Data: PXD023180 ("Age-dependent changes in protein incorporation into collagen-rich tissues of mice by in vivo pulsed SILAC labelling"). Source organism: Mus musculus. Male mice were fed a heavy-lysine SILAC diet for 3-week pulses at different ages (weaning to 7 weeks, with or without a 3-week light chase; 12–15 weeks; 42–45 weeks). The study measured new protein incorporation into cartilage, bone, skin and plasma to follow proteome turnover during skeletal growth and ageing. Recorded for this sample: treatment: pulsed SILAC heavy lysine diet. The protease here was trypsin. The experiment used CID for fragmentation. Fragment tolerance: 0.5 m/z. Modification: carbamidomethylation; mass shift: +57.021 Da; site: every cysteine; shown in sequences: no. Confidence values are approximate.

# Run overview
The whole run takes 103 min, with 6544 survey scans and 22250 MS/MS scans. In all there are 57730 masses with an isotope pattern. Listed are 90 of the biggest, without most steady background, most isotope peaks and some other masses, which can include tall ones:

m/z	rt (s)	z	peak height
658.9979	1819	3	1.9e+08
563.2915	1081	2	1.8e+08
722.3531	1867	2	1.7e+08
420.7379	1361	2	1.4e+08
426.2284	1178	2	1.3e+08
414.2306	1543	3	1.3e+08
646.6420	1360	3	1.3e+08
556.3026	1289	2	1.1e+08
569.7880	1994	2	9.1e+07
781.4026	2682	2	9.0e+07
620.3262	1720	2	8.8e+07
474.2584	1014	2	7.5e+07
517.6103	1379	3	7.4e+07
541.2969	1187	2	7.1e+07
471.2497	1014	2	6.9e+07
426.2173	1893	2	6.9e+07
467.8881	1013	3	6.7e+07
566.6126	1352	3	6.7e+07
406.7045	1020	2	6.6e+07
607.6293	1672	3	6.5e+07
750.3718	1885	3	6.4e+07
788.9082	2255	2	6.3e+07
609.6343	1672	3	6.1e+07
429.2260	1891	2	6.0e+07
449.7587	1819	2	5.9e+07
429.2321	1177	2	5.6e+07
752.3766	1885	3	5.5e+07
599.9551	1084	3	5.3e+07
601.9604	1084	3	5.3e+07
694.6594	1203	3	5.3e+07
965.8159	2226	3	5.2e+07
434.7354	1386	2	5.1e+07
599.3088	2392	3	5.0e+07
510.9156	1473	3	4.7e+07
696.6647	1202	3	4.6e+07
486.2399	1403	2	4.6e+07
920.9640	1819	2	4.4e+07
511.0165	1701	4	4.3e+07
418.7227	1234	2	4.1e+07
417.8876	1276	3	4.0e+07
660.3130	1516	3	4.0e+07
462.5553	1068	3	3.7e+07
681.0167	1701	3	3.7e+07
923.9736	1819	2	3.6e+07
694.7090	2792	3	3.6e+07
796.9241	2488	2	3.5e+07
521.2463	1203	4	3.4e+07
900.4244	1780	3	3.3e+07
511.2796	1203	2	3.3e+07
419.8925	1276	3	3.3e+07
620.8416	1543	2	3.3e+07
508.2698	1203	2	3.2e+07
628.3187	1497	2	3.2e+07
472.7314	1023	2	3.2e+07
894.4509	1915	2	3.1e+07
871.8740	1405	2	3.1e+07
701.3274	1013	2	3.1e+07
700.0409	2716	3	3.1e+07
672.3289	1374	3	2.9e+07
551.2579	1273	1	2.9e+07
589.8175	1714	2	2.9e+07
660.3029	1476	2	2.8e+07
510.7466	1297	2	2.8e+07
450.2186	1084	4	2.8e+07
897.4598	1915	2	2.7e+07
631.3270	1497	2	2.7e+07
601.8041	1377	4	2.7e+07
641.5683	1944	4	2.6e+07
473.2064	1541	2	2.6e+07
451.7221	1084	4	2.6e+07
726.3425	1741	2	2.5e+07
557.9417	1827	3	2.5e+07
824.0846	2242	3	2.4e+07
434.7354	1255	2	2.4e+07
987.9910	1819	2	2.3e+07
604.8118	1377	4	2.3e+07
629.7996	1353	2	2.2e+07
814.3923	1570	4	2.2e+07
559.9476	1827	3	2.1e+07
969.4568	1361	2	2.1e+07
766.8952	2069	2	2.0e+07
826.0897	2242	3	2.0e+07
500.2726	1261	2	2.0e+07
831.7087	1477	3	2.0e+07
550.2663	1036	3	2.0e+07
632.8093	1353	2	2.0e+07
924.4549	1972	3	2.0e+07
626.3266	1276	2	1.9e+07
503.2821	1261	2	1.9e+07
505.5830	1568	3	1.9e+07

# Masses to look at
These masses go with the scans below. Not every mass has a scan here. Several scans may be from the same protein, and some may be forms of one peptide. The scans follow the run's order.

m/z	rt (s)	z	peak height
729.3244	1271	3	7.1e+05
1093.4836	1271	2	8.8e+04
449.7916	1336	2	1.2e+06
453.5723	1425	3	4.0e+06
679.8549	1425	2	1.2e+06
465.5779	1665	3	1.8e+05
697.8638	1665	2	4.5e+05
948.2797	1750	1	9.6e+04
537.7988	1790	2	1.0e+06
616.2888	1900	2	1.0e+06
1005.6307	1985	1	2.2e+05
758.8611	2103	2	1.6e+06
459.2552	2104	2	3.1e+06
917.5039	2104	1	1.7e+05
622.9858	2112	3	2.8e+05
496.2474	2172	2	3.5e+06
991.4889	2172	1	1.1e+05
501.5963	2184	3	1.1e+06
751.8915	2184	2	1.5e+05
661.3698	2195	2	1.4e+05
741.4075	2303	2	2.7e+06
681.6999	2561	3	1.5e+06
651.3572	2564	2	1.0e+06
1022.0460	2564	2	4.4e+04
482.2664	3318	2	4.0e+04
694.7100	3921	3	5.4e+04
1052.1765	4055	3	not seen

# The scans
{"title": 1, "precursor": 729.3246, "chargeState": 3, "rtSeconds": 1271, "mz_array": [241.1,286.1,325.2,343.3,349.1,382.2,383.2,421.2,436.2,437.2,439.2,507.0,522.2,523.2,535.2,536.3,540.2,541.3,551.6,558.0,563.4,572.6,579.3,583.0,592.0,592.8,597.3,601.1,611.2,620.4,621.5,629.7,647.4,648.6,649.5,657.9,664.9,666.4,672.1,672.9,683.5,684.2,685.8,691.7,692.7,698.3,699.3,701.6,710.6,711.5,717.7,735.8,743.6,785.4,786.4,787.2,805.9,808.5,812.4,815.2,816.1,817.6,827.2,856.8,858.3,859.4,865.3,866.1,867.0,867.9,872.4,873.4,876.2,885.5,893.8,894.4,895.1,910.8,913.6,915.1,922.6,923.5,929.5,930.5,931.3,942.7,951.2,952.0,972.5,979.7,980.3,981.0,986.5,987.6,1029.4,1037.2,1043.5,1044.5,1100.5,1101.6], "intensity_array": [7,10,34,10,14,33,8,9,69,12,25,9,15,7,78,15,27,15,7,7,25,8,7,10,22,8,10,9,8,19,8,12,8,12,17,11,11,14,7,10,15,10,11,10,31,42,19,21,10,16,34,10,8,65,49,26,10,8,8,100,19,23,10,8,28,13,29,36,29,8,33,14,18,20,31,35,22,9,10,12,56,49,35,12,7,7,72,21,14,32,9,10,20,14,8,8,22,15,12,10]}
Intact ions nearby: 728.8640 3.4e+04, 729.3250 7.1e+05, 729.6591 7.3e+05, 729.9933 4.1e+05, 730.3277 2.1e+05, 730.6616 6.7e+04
Leading candidate: GGGGGGGGTGSRGGGGGGGGSSYVSSSR (prob. 0.99)
Source protein: Keratin, type II cytoskeletal 1b (Krt77, Q6IFZ6) (or a close relative)
Explained peaks: b5 286.1, y3 349.1, b7-H2O 382.2, b7-H2O M+1 383.2, y4 436.2, y4 M+1 437.2, y5 535.2, y5 M+1 536.3, b9-H2O 540.2, y13++ 579.3, b19++ 629.7, b20++ 657.9, y16++ 664.9, b11-H2O 684.2, y6 698.3, y6 M+1 699.3, b21++ 701.6, y7 785.4, y19++ 815.2, b12 858.3, b12 M+1 859.4, y20++ 865.3, y8 872.4, y8 M+1 873.4, b24++ 876.2, y21++ 893.8, y22++ 922.6, y9 929.5, y9 M+1 930.5, y23++ 951.2, b14 972.5, y24++ 979.7, y10 986.5, y10 M+1 987.6, b15 1029.4, y11 1043.5, y11 M+1 1044.5, y12 1100.5, y12 M+1 1101.6

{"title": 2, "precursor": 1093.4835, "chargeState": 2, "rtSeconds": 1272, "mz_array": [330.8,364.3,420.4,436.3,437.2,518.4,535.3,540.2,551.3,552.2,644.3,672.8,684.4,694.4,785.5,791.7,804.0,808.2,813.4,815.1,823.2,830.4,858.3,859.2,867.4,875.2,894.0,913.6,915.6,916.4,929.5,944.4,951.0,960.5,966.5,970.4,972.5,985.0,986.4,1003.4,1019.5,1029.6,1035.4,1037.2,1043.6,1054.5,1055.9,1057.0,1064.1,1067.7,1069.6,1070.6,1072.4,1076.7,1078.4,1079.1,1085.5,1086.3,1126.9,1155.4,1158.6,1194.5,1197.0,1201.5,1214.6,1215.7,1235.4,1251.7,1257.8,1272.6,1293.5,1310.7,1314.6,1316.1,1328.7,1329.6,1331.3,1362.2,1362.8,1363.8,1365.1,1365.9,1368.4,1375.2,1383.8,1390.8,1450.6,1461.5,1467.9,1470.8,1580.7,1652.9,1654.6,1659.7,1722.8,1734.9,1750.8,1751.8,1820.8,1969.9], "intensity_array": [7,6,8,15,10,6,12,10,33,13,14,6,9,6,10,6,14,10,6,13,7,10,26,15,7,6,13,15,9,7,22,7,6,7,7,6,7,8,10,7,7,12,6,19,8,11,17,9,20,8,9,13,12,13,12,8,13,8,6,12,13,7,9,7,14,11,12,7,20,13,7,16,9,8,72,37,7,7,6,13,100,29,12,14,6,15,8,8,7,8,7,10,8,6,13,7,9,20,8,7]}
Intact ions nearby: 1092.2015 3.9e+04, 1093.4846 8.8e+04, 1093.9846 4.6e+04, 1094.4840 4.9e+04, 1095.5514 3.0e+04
Same neutral mass as scan 1, at another charge and at about the same time. Recurring here: scan 1's y5, y7, y9, y10, y11, y19++, y21++ and y23++.
Leading candidate: GGGGGGGGTGSRGGGGGGGGSSYVSSSR (prob. 0.99)
Source protein: Keratin, type II cytoskeletal 1b (Krt77, Q6IFZ6) (or a close relative)
Explained peaks: y4 436.3, y5-NH3 518.4, y5 535.3, b11-H2O 684.4, y7 785.5, y19++ 815.1, a12 830.4, y21++ 894.0, y9 929.5, a14 944.4, y23++ 951.0, b14 972.5, y10 986.4, b15 1029.6, y11 1043.6, b16-NH3 1069.6, y14 1214.6, y14 M+1 1215.7, y16-H2O 1310.7, b20 1314.6, y16 1328.7, y16 M+1 1329.6, a24 1722.8, b24 1750.8, b25-NH3 1820.8

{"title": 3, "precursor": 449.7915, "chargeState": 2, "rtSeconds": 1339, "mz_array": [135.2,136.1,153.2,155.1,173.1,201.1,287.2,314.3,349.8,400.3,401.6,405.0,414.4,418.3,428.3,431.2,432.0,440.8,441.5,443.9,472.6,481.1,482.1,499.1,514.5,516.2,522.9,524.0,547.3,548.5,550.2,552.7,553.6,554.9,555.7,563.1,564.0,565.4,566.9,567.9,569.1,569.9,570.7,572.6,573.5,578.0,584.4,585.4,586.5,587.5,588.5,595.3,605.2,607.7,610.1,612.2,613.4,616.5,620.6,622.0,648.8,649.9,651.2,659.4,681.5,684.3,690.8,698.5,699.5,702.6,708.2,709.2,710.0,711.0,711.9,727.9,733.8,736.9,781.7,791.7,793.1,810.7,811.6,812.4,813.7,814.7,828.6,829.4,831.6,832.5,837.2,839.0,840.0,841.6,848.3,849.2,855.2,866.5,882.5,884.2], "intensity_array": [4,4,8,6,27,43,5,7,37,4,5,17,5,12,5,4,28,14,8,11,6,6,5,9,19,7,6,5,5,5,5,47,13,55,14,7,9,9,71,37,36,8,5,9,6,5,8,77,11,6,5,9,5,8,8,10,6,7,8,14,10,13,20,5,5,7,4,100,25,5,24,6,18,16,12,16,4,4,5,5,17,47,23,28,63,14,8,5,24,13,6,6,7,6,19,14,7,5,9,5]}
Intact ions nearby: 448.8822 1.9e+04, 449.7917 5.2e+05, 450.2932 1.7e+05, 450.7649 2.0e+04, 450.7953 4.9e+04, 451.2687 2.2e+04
Leading candidate: AEIANIK[+6.0201]K[+6.0201] (prob. 0.99)
Source protein: Keratin, type II cytoskeletal 1b (Krt77, Q6IFZ6) (or a close relative)
Explained peaks: y1-H2O 135.2, y1 153.2, a2 173.1, b2 201.1, y2 287.2, b3 314.3, y6++ 349.8, y3 400.3, parent-H2O++ 440.8, b5 499.1, y4 514.5, y5 585.4, y5 M+1 586.5, b6-NH3 595.3, b6 612.2, y6-NH3 681.5, y6 698.5, y6 M+1 699.5

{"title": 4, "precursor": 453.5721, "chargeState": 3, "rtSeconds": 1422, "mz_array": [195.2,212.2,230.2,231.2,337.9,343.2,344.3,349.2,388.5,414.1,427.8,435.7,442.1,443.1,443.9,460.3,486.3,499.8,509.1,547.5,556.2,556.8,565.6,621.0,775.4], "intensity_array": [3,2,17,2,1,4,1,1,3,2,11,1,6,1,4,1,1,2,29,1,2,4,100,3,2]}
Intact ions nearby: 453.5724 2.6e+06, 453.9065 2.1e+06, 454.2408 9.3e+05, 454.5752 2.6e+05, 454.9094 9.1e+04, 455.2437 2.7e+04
Leading candidate: TQILQTSTHSSR (prob. 0.99)
Source protein: Keratin, type II cytoskeletal 1b (Krt77, Q6IFZ6) (or a close relative)
Explained peaks: b2 230.2, b3 343.2, y7++ 388.5, y9++ 509.1, y10++ 565.6, y7 775.4

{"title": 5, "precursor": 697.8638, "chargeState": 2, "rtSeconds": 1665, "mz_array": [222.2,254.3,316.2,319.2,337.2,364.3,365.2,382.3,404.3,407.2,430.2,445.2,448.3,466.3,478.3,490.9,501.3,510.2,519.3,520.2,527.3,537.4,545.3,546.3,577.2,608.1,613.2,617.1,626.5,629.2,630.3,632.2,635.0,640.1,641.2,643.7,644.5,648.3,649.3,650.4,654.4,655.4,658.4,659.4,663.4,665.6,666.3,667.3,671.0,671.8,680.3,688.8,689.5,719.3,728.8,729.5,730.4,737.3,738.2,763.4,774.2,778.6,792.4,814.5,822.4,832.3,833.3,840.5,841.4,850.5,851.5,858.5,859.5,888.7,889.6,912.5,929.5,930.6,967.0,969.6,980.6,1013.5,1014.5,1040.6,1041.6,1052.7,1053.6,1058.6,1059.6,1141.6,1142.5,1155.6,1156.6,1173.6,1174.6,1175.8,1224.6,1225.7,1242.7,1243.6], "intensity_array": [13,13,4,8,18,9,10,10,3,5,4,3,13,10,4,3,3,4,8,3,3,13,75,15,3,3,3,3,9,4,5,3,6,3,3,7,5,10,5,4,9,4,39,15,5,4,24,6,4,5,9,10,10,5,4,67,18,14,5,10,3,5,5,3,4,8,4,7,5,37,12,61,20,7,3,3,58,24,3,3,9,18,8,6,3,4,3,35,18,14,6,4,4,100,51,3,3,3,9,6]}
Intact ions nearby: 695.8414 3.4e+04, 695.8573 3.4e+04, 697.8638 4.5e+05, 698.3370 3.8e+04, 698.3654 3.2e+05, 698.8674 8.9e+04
Leading candidate: SK[+6.0201]DEAEALYQTK[+6.0201] (prob. 0.99)
Source protein: Keratin, type II cytoskeletal 1b (Krt77, Q6IFZ6) (or a close relative)
Explained peaks: b2 222.2, y2 254.3, b3-H2O 319.2, b3 337.2, y3-H2O 364.3, y3-NH3 or y6++ 365.2, y3 382.3, b4-H2O 448.3, b4 466.3, b5-H2O 519.3, y4-H2O 527.3, b5 537.4, y4 545.3, y4 M+1 546.3, b6-H2O 648.3, y11++ 654.4, y5 658.4, y5 M+1 659.4, b6 666.3, b6 M+1 667.3, parent-H2O++ 688.8, b7-H2O 719.3, y6 729.5, y6 M+1 730.4, b7 737.3, b7 M+1 738.2, a8 822.4, y7-H2O 840.5, b8 850.5, b8 M+1 851.5, y7 858.5, y7 M+1 859.5, y8 929.5, y8 M+1 930.6, b9 1013.5, b9 M+1 1014.5, y9-H2O 1040.6, y9 1058.6, y9 M+1 1059.6, b10 1141.6, b10 M+1 1142.5, y10-H2O 1155.6, y10 1173.6, y10 M+1 1174.6, b11-H2O 1224.6, b11-H2O M+1 1225.7, b11 1242.7, b11 M+1 1243.6

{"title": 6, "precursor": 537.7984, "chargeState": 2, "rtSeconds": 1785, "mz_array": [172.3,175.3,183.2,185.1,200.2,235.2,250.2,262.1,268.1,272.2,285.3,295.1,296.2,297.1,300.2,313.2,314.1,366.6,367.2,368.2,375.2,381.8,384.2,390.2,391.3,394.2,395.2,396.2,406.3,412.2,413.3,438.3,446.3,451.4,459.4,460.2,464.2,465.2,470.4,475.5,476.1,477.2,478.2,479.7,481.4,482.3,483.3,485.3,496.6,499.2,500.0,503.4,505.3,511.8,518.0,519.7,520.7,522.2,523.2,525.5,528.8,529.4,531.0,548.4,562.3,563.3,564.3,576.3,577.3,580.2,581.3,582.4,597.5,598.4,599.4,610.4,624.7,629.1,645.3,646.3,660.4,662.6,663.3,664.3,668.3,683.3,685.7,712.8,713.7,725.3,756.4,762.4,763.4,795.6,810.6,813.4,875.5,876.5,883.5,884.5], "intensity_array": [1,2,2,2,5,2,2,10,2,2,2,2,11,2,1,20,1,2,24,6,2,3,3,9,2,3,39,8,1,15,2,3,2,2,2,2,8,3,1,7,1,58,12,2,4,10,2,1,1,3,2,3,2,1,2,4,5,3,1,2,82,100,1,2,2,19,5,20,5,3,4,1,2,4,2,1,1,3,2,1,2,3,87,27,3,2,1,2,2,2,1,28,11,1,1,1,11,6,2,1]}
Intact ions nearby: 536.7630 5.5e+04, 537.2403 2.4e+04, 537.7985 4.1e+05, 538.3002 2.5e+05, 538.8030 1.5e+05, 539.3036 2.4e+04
Leading candidate: QALVSVSQSR (prob. 0.99)
Source protein: Keratin, type II cytoskeletal 1b (Krt77, Q6IFZ6) (or a close relative)
Explained peaks: b2 200.2, y2 262.1, a3 285.3, b3-NH3 296.2, b3 313.2, y7++ 381.8, a4 384.2, y3 390.2, y3 M+1 391.3, b4-H2O 394.2, b4-NH3 395.2, b4-NH3 M+1 396.2, b4 412.2, b4 M+1 413.3, y8++ 438.3, y4 477.2, y4 M+1 478.2, b5-H2O 481.4, b5-NH3 482.3, b5-NH3 M+1 483.3, b5 499.2, parent-H2O++ 528.8, y5 576.3, y5 M+1 577.3, b6-NH3 581.3, b6-NH3 M+1 582.4, b6 598.4, b6 M+1 599.4, y6 663.3, y6 M+1 664.3, b7-NH3 668.3, y7 762.4, y7 M+1 763.4, y8 875.5, y8 M+1 876.5, b9-NH3 883.5, b9-NH3 M+1 884.5

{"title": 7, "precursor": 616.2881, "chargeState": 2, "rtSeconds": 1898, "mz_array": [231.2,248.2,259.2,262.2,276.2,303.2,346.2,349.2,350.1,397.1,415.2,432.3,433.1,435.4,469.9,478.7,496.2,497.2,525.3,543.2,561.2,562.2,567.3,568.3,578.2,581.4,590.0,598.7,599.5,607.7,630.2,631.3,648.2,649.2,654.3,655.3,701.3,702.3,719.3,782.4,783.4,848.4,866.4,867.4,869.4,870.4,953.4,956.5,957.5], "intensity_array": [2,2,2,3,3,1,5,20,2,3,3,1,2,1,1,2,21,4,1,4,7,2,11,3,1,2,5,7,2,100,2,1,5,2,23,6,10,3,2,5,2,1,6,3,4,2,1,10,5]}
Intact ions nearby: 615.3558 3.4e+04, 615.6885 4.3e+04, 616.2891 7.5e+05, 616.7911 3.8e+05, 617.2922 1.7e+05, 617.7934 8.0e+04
Leading candidate: QFSSQSAFSSR (prob. 0.99)
Source protein: Keratin, type II cytoskeletal 1b (Krt77, Q6IFZ6) (or a close relative)
Explained peaks: y2 262.2, b2 276.2, b3-NH3 346.2, y3 349.2, y3 M+1 350.1, b4-NH3 433.1, y9++ 478.7, y4 496.2, y4 M+1 497.2, b5-NH3 561.2, b5-NH3 M+1 562.2, y5 567.3, y5 M+1 568.3, parent-H2O++ 607.7, b6-NH3 648.2, b6-NH3 M+1 649.2, y6 654.3, y6 M+1 655.3, b7-NH3 719.3, y7 782.4, y7 M+1 783.4, b8-NH3 866.4, b8-NH3 M+1 867.4, y8 869.4, y8 M+1 870.4, y9 956.5, y9 M+1 957.5

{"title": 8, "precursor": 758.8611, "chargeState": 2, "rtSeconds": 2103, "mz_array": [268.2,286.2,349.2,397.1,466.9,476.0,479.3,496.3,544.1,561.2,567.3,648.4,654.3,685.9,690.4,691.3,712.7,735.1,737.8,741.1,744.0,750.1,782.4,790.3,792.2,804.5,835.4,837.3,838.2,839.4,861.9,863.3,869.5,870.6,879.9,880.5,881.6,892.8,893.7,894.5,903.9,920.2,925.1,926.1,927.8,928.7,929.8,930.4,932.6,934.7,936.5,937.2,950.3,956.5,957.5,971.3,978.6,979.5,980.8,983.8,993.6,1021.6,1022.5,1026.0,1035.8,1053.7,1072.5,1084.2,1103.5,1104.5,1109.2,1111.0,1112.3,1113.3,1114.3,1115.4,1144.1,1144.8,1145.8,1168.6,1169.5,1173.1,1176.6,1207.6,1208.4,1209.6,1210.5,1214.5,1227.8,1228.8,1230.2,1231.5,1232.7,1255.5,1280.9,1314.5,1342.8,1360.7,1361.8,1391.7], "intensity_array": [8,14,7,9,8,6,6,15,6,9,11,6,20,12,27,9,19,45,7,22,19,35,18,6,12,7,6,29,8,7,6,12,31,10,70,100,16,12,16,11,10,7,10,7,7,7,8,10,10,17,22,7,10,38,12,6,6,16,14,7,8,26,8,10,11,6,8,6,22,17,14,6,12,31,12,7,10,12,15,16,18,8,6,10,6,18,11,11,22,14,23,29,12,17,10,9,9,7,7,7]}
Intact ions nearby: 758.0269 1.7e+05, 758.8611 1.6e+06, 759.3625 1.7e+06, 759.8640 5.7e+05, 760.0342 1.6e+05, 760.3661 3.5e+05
Against scan 7, the neutral mass is about 285.15 Da heavier. Shared peaks include that scan's y3, y4, y5, y6, y7, y8 and y9. Shifted by that mass: that scan's b2 to 561.2 (b4 here).
Leading candidate: [+42.0106]-SRQFSSQSAFSSR (prob. 0.99)
Source protein: Keratin, type II cytoskeletal 1b (Krt77, Q6IFZ6) (or a close relative)
Explained peaks: b2-H2O 268.2, b2 286.2, y3 349.2, b3-NH3 397.1, y4-NH3 479.3, y4 496.3, b4-NH3 544.1, b4 561.2, y5 567.3, b5 648.4, y6 654.3, b6 735.1, parent-H2O++ 750.1, y7 782.4, a7 835.4, b7 863.3, y8 869.5, y8 M+1 870.6, b8 950.3, y9 956.5, y9 M+1 957.5, b9 1021.6, b9 M+1 1022.5, y10 1103.5, y10 M+1 1104.5, b10 1168.6, y11 1231.5, y11 M+1 1232.7, b11 1255.5, b12 1342.8

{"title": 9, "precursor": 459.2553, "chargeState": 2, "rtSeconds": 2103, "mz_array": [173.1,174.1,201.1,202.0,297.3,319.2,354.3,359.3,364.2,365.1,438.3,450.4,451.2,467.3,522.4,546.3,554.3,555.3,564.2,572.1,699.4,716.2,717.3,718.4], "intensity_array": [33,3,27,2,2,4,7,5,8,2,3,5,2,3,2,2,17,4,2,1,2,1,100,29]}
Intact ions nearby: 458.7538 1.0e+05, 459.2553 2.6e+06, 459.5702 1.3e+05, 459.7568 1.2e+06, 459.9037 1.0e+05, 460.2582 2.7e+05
Leading candidate: SLYSLGGSK[+6.0201] (prob. 0.99)
Source protein: Keratin, type II cytoskeletal 1b (Krt77, Q6IFZ6) (or a close relative)
Explained peaks: a2 173.1, b2 201.1, y4 354.3, y7++ 359.3, b3 364.2, b3 M+1 365.1, b4 451.2, y5 467.3, b5-H2O 546.3, y6 554.3, y6 M+1 555.3, y7-H2O 699.4, y7 717.3, y7 M+1 718.4

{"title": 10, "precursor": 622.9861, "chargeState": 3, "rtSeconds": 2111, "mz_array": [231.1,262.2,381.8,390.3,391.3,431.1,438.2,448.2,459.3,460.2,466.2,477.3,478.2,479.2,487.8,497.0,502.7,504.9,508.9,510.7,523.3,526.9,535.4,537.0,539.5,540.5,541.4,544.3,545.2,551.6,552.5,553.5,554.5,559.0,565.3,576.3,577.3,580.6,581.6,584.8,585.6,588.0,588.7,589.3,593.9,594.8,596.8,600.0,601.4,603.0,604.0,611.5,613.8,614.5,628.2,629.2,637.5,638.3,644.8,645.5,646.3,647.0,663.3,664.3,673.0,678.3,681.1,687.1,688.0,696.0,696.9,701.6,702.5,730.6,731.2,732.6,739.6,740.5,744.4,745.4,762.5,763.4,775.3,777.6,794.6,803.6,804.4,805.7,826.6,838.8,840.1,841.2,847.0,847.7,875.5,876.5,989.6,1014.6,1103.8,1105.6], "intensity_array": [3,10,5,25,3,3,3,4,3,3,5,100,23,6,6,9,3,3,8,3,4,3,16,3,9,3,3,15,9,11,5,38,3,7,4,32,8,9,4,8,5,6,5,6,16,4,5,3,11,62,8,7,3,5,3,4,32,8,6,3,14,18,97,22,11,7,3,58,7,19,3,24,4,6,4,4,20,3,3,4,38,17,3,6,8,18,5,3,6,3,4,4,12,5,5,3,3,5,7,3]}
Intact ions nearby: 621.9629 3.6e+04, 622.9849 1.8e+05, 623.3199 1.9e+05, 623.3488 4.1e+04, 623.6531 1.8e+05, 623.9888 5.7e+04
Against scan 6, this peptide measures about 792.35 Da heavier. Recurring here: scan 6's y3, y4, y5, y6, y7 and y8. Shifted by that mass: scan 6's b3 to 1105.6 (b12 here).
Leading candidate: SSSGFGGGRQALVSVSQSR (prob. 0.99)
Source protein: Keratin, type II cytoskeletal 1b (Krt77, Q6IFZ6) (or a close relative)
Explained peaks: y3 390.3, y3 M+1 391.3, b5-H2O 448.2, b5 466.2, y4 477.3, y4 M+1 478.2, b11++ 497.0, b6 523.3, b12-H2O++ 544.3, b12++ 553.5, y5 576.3, y5 M+1 577.3, b13-H2O++ or y18+++ 593.9, b13++ 603.0, b14-H2O++ 637.5, y6-NH3 or b14++ 646.3, y6 663.3, y6 M+1 664.3, y13++ 673.0, b15-H2O++ 687.1, b15++ 696.0, y14++ 701.6, b16++ 739.6, y7-H2O 744.4, y7-NH3 745.4, y7 762.5, y7 M+1 763.4, y16++ or b17++ 803.6, b18++ or y17++ 847.0, y8 875.5, y8 M+1 876.5, b12 1105.6

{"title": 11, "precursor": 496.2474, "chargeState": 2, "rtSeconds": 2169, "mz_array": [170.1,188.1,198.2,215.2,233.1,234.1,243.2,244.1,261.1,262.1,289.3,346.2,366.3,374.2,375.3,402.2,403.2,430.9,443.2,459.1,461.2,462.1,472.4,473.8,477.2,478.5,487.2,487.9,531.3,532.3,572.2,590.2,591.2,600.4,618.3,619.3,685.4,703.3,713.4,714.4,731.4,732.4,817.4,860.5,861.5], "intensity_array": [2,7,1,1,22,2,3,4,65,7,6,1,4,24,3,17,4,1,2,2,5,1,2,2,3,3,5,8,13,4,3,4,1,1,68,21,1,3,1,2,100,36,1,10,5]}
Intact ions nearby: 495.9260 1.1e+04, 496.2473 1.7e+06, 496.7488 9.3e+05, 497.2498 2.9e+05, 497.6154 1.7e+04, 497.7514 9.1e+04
Leading candidate: MEISELNR (prob. 0.99)
Source protein: Keratin, type II cytoskeletal 1b (Krt77, Q6IFZ6) (or a close relative)
Explained peaks: a2 233.1, b2-H2O 243.2, b2 261.1, y2 289.3, a3 346.2, y6++ 366.3, b3 374.2, b3 M+1 375.3, y3 402.2, y3 M+1 403.2, b4-H2O 443.2, b4 461.2, b4 M+1 462.1, parent-H2O++ 487.2, y4 531.3, y4 M+1 532.3, b5-H2O 572.2, b5 590.2, b5 M+1 591.2, y5 618.3, y5 M+1 619.3, b6 703.3, y6 731.4, y6 M+1 732.4, y7 860.5, y7 M+1 861.5

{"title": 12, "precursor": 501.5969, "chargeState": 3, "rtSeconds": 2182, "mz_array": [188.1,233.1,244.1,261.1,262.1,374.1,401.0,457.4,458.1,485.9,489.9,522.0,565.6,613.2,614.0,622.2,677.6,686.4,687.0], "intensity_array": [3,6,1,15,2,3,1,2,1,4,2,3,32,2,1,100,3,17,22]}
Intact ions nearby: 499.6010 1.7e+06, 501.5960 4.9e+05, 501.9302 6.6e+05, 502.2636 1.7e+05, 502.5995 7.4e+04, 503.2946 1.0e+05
Against scan 11, the neutral mass is about 511.29 Da heavier. Recurring here: that scan's b2 and b3. Shifted by that mass, divided by the ion's charge: that scan's y6++ to 622.2 (y10++ here).
Leading candidate: MEISELNRNIQR (prob. 0.99)
Source protein: Keratin, type II cytoskeletal 1b (Krt77, Q6IFZ6) (or a close relative)
Explained peaks: a2 233.1, b2 261.1, b3 374.1, y7++ 457.4, y8++ 522.0, y9++ 565.6, y10++ 622.2, y5 or y11++ 686.4

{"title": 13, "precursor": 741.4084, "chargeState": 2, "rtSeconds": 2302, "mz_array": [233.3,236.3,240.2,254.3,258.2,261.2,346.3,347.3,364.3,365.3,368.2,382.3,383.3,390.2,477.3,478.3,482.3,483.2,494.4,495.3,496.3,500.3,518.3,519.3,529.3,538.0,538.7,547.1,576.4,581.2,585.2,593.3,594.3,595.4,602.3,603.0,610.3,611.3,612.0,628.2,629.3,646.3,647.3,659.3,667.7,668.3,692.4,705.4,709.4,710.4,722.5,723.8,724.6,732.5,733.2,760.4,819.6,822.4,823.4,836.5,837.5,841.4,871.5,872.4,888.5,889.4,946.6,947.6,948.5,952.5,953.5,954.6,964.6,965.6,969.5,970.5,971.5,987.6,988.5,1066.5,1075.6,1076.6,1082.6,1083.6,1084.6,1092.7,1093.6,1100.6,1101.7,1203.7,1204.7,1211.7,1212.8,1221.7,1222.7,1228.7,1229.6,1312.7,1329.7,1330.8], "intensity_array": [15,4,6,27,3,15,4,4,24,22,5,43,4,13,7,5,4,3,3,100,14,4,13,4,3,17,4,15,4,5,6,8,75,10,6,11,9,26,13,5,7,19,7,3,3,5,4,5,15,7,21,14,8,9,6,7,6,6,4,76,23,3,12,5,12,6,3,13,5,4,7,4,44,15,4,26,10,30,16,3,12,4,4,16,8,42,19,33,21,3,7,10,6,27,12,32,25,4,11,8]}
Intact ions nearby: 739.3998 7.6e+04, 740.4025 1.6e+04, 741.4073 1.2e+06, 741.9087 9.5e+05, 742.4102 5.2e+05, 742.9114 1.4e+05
Leading candidate: FLEQQNQVLQTK[+6.0201] (prob. 0.99)
Source protein: Keratin, type II cytoskeletal 1b (Krt77, Q6IFZ6) (or a close relative)
Explained peaks: a2 233.3, y2-H2O 236.3, y2 254.3, b2 261.2, y3-H2O 364.3, y3 382.3, y3 M+1 383.3, b3 390.2, y4-H2O 477.3, y4 495.3, y4 M+1 496.3, b4-H2O 500.3, b4 518.3, b4 M+1 519.3, y9-H2O++ 538.0, y9++ 547.1, y5-H2O 576.4, y5 594.3, y5 M+1 595.4, y10++ 611.3, b5-H2O 628.2, b5-NH3 629.3, b5 646.3, b5 M+1 647.3, y6-NH3 705.4, y6 722.5, parent-H2O++ 732.5, b6 760.4, y7-NH3 819.6, y7 836.5, y7 M+1 837.5, b7-NH3 871.5, b7-NH3 M+1 872.4, b7 888.5, b7 M+1 889.4, y8-H2O 946.6, y8-NH3 947.6, y8-NH3 M+1 948.5, y8 964.6, y8 M+1 965.6, b8-H2O 969.5, b8-NH3 970.5, b8-NH3 M+1 971.5, b8 987.6, b8 M+1 988.5, y9-NH3 1075.6, y9-NH3 M+1 1076.6, b9-H2O 1082.6, b9-NH3 1083.6, b9-NH3 M+1 1084.6, y9 1092.7, y9 M+1 1093.6, b9 1100.6, b9 M+1 1101.7, y10-H2O 1203.7, y10-NH3 1204.7, b10-NH3 1211.7, b10-NH3 M+1 1212.8, y10 1221.7, y10 M+1 1222.7, b10 1228.7, b10 M+1 1229.6, b11-NH3 1312.7, b11 1329.7, b11 M+1 1330.8

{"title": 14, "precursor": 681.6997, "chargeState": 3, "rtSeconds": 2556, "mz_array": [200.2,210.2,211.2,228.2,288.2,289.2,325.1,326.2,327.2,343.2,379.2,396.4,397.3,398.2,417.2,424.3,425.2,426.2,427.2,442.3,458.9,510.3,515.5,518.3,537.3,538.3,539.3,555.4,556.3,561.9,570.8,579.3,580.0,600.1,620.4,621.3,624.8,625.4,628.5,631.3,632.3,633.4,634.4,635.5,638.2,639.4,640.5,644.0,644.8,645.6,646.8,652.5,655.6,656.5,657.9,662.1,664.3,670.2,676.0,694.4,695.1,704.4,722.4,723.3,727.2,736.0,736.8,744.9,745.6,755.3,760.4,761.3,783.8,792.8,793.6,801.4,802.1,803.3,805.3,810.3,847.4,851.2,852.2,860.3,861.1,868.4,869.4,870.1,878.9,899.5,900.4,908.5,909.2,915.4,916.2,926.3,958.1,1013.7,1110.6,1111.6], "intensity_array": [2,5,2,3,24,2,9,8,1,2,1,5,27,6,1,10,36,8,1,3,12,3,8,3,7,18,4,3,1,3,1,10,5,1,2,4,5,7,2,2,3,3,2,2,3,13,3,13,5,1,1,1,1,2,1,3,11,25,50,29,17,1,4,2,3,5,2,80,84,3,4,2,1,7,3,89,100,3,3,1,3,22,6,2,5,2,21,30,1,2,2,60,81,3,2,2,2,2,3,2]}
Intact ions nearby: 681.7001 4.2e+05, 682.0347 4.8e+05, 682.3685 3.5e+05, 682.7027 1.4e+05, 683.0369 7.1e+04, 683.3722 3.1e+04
Leading candidate: QVDVLTTEQLRQNTEIR (prob. 0.99)
Source protein: Keratin, type II cytoskeletal 1b (Krt77, Q6IFZ6) (or a close relative)
Explained peaks: b2-H2O 210.2, b2 228.2, y2 288.2, b3-H2O 325.1, b3 343.2, b4-H2O 424.3, b4-NH3 425.2, b4-NH3 M+1 426.2, b4 442.3, y7++ 458.9, y8++ 515.5, y4 518.3, b5-H2O 537.3, b5-NH3 538.3, b5-NH3 M+1 539.3, y9++ 579.3, y5 632.3, b6-NH3 or y16+++ 639.4, y10++ 644.0, b6 656.5, parent-H2O+++ 676.0, y11++ 694.4, y12++ 744.9, y6 760.4, y6 M+1 761.3, y13++ 801.4, y14++ 851.2, b15-H2O++ or b8-NH3 869.4, y15++ 908.5, y16++ 958.1

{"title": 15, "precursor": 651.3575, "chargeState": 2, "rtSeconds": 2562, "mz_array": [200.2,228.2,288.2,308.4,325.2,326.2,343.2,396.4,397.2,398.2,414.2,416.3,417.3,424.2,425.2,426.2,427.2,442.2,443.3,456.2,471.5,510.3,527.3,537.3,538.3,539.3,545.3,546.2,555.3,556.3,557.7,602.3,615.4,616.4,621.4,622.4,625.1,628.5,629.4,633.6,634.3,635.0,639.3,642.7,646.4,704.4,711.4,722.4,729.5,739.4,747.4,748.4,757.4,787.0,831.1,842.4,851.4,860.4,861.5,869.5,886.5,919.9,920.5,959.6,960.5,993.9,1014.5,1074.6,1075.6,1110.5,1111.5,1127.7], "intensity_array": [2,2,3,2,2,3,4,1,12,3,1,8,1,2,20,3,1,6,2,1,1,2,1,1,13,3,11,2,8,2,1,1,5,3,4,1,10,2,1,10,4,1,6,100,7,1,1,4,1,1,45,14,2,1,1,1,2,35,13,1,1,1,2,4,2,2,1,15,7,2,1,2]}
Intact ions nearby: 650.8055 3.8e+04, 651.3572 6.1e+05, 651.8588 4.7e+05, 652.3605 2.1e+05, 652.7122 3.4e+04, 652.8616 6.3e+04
Relative to scan 14, this peptide measures about 741.38 Da lighter. Shared peaks include that scan's b2, b3, b4 and y2.
Leading candidate: QVDVLTTEQLR (prob. 0.99)
Source protein: Keratin, type II cytoskeletal 1b (Krt77, Q6IFZ6) (or a close relative)
Explained peaks: b2 228.2, y2 288.2, b3-H2O 325.2, b3-NH3 326.2, b3 343.2, y3 416.3, y3 M+1 417.3, b4-H2O 424.2, b4-NH3 425.2, b4-NH3 M+1 426.2, b4 442.2, b4 M+1 443.3, b5-NH3 538.3, b5-NH3 M+1 539.3, y4 545.3, y4 M+1 546.2, b5 555.3, b5 M+1 556.3, b6-NH3 639.3, parent-H2O++ 642.7, y5 646.4, y6 747.4, y6 M+1 748.4, y7 860.4, y7 M+1 861.5, y8 959.6, y8 M+1 960.5, y9 1074.6, y9 M+1 1075.6, b10-NH3 1110.5, b10-NH3 M+1 1111.5

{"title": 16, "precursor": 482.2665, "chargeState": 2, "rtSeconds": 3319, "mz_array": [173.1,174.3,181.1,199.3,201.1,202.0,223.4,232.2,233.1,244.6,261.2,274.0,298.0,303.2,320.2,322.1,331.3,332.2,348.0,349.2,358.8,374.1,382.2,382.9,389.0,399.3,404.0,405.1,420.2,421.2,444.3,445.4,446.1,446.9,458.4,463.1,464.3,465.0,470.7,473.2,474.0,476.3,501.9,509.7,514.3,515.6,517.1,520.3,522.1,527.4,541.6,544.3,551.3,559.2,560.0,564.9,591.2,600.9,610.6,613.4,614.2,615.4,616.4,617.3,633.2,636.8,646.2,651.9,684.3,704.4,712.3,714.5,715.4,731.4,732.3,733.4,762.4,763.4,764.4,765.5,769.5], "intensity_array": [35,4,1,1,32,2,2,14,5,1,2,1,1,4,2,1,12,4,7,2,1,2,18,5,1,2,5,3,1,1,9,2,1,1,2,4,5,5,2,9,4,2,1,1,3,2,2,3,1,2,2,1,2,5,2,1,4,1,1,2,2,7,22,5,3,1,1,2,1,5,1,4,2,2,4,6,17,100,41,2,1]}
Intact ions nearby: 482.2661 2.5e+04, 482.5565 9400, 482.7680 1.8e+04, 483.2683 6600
Leading candidate: SIFGN[+0.9840]LVGR (prob. 0.99)
Source protein: Keratin, type II cytoskeletal 1b (Krt77, Q6IFZ6) (or a close relative)
Explained peaks: a2 173.1, b2 201.1, y2 232.2, y3 331.3, y7++ 382.2, y4 444.3, y4 M+1 445.4, parent-H2O++ 473.2, b5 520.3, b6-H2O 615.4, y6 616.4, y6 M+1 617.3, b6 633.2, a7 704.4, b7 732.3, y7 763.4, y7 M+1 764.4

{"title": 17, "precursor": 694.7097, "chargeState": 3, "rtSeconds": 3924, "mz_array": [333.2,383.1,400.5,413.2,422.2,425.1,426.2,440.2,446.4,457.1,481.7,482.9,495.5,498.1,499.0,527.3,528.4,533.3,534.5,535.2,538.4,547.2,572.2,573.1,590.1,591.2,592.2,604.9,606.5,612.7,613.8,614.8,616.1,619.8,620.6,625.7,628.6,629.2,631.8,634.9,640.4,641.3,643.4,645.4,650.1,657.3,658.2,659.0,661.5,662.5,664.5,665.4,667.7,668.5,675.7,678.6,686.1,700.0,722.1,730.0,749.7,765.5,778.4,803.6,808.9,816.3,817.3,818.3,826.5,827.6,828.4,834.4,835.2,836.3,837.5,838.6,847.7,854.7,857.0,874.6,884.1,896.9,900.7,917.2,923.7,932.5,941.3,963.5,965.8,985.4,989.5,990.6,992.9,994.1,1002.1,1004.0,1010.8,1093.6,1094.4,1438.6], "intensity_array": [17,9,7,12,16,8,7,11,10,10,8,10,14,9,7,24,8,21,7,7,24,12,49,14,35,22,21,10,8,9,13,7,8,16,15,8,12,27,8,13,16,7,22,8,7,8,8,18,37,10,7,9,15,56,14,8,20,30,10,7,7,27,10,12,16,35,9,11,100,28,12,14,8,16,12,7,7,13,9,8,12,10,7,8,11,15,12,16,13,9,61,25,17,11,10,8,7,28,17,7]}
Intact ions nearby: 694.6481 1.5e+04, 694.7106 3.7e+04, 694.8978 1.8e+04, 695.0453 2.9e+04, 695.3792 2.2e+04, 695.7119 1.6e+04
Leading candidate: SDLQSK[+6.0201]VDTLYGEINFLK[+6.0201] (prob. 0.99)
Source protein: Keratin, type II cytoskeletal 1b (Krt77, Q6IFZ6) (or a close relative)
Explained peaks: b6++ 333.2, y3 413.2, y4 527.3, y4 M+1 528.4, b10++ or y14+++ 547.2, y15+++ 590.1, b11++ 629.2, y5 640.4, y5 M+1 641.3, b12++ 657.3, b6 665.4, b13++ 722.1, b14++ 778.4, y7 826.5, y7 M+1 827.6, y15++ 884.1, b17++ 965.8, y8 989.5, y8 M+1 990.6, b10 1093.6, b10 M+1 1094.4

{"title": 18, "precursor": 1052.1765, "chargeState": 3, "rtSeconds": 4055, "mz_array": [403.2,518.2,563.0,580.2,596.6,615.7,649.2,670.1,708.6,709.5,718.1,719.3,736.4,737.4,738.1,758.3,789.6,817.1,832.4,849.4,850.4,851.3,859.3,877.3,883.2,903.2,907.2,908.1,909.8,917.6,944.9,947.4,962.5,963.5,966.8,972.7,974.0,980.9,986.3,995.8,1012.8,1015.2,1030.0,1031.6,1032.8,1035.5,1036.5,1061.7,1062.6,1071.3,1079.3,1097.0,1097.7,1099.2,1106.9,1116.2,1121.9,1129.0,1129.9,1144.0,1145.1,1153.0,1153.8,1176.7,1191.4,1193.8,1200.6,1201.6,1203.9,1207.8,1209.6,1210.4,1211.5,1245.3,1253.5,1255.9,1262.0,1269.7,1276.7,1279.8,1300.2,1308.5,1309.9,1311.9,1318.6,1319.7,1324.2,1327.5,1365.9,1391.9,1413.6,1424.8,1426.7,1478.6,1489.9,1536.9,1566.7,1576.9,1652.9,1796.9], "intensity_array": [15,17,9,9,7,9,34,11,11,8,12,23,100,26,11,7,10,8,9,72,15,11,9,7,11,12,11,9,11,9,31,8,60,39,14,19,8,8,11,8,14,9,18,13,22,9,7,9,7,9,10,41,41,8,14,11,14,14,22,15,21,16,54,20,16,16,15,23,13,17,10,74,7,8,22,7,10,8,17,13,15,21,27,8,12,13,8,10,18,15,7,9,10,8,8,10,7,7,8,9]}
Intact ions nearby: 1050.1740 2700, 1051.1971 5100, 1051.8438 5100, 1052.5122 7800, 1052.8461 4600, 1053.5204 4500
Leading candidate: YLFDTELSQIQTHVSDTNVILSMDNNR at M+1 (prob. 0.85)
Source protein: Keratin, type II cytoskeletal 1b (Krt77, Q6IFZ6) (or a close relative)
Explained peaks: y3 403.2, y4 518.2, y5 649.2, y6-NH3 719.3, y6 736.4, y6 M+1 737.4, y20+++ 758.3, y14++ 789.6, y7-NH3 832.4, y7 849.4, y7 M+1 850.4, y8 962.5, y8 M+1 963.5, y17++ 972.7, y9 1061.7, b19++ 1097.0, b9 1097.7, b20++ 1153.0, b21-H2O++ 1200.6, b21++ 1209.6, b22++ 1253.5, y11 1276.7, y23++ 1308.5, b23++ 1318.6, y24++ 1365.9, y12 1391.9, y13 1478.6, b13 1576.9

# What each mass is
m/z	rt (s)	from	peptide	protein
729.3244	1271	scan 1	GGGGGGGGTGSRGGGGGGGGSSYVSSSR	Krt77 (or a close relative)
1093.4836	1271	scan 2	GGGGGGGGTGSRGGGGGGGGSSYVSSSR	Krt77 (or a close relative)
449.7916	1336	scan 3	AEIANIK[+6.0201]K[+6.0201]	Krt77 (or a close relative)
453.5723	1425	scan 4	TQILQTSTHSSR	Krt77 (or a close relative)
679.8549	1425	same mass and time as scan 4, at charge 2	TQILQTSTHSSR	Krt77 (or a close relative)
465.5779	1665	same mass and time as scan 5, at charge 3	SK[+6.0201]DEAEALYQTK[+6.0201]	Krt77 (or a close relative)
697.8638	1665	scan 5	SK[+6.0201]DEAEALYQTK[+6.0201]	Krt77 (or a close relative)
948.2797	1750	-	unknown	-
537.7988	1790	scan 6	QALVSVSQSR	Krt77 (or a close relative)
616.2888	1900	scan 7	QFSSQSAFSSR	Krt77 (or a close relative)
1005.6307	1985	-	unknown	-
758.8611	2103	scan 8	[+42.0106]-SRQFSSQSAFSSR	Krt77 (or a close relative)
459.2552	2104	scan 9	SLYSLGGSK[+6.0201]	Krt77 (or a close relative)
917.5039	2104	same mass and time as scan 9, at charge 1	SLYSLGGSK[+6.0201]	Krt77 (or a close relative)
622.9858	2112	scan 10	SSSGFGGGRQALVSVSQSR	Krt77 (or a close relative)
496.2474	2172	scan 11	MEISELNR	Krt77 (or a close relative)
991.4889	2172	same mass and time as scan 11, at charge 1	MEISELNR	Krt77 (or a close relative)
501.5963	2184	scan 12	MEISELNRNIQR	Krt77 (or a close relative)
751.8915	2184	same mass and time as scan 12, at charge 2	MEISELNRNIQR	Krt77 (or a close relative)
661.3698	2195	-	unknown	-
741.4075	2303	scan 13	FLEQQNQVLQTK[+6.0201]	Krt77 (or a close relative)
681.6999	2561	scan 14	QVDVLTTEQLRQNTEIR	Krt77 (or a close relative)
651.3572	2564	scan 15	QVDVLTTEQLR	Krt77 (or a close relative)
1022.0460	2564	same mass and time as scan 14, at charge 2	QVDVLTTEQLRQNTEIR	Krt77 (or a close relative)
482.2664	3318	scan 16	SIFGN[+0.9840]LVGR	Krt77 (or a close relative)
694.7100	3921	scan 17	SDLQSK[+6.0201]VDTLYGEINFLK[+6.0201]	Krt77 (or a close relative)
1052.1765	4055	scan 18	YLFDTELSQIQTHVSDTNVILSMDNNR at M+1	Krt77 (or a close relative)

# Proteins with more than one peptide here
- Scans 1, 2, 3, 4, 5, 6, 7, 8, 9, 10, 11, 12, 13, 14, 15, 16, 17 and 18: 17 peptides of Keratin, type II cytoskeletal 1b (Krt77, Q6IFZ6). These scans cover residues 2-14, 23-41, 55-72, 187-198, 228-244, 286-330, 352-363, 383-394, 397-404, 515-542 and 556-567 of its 572 residues. 3 of the peptides could also come from a close relative.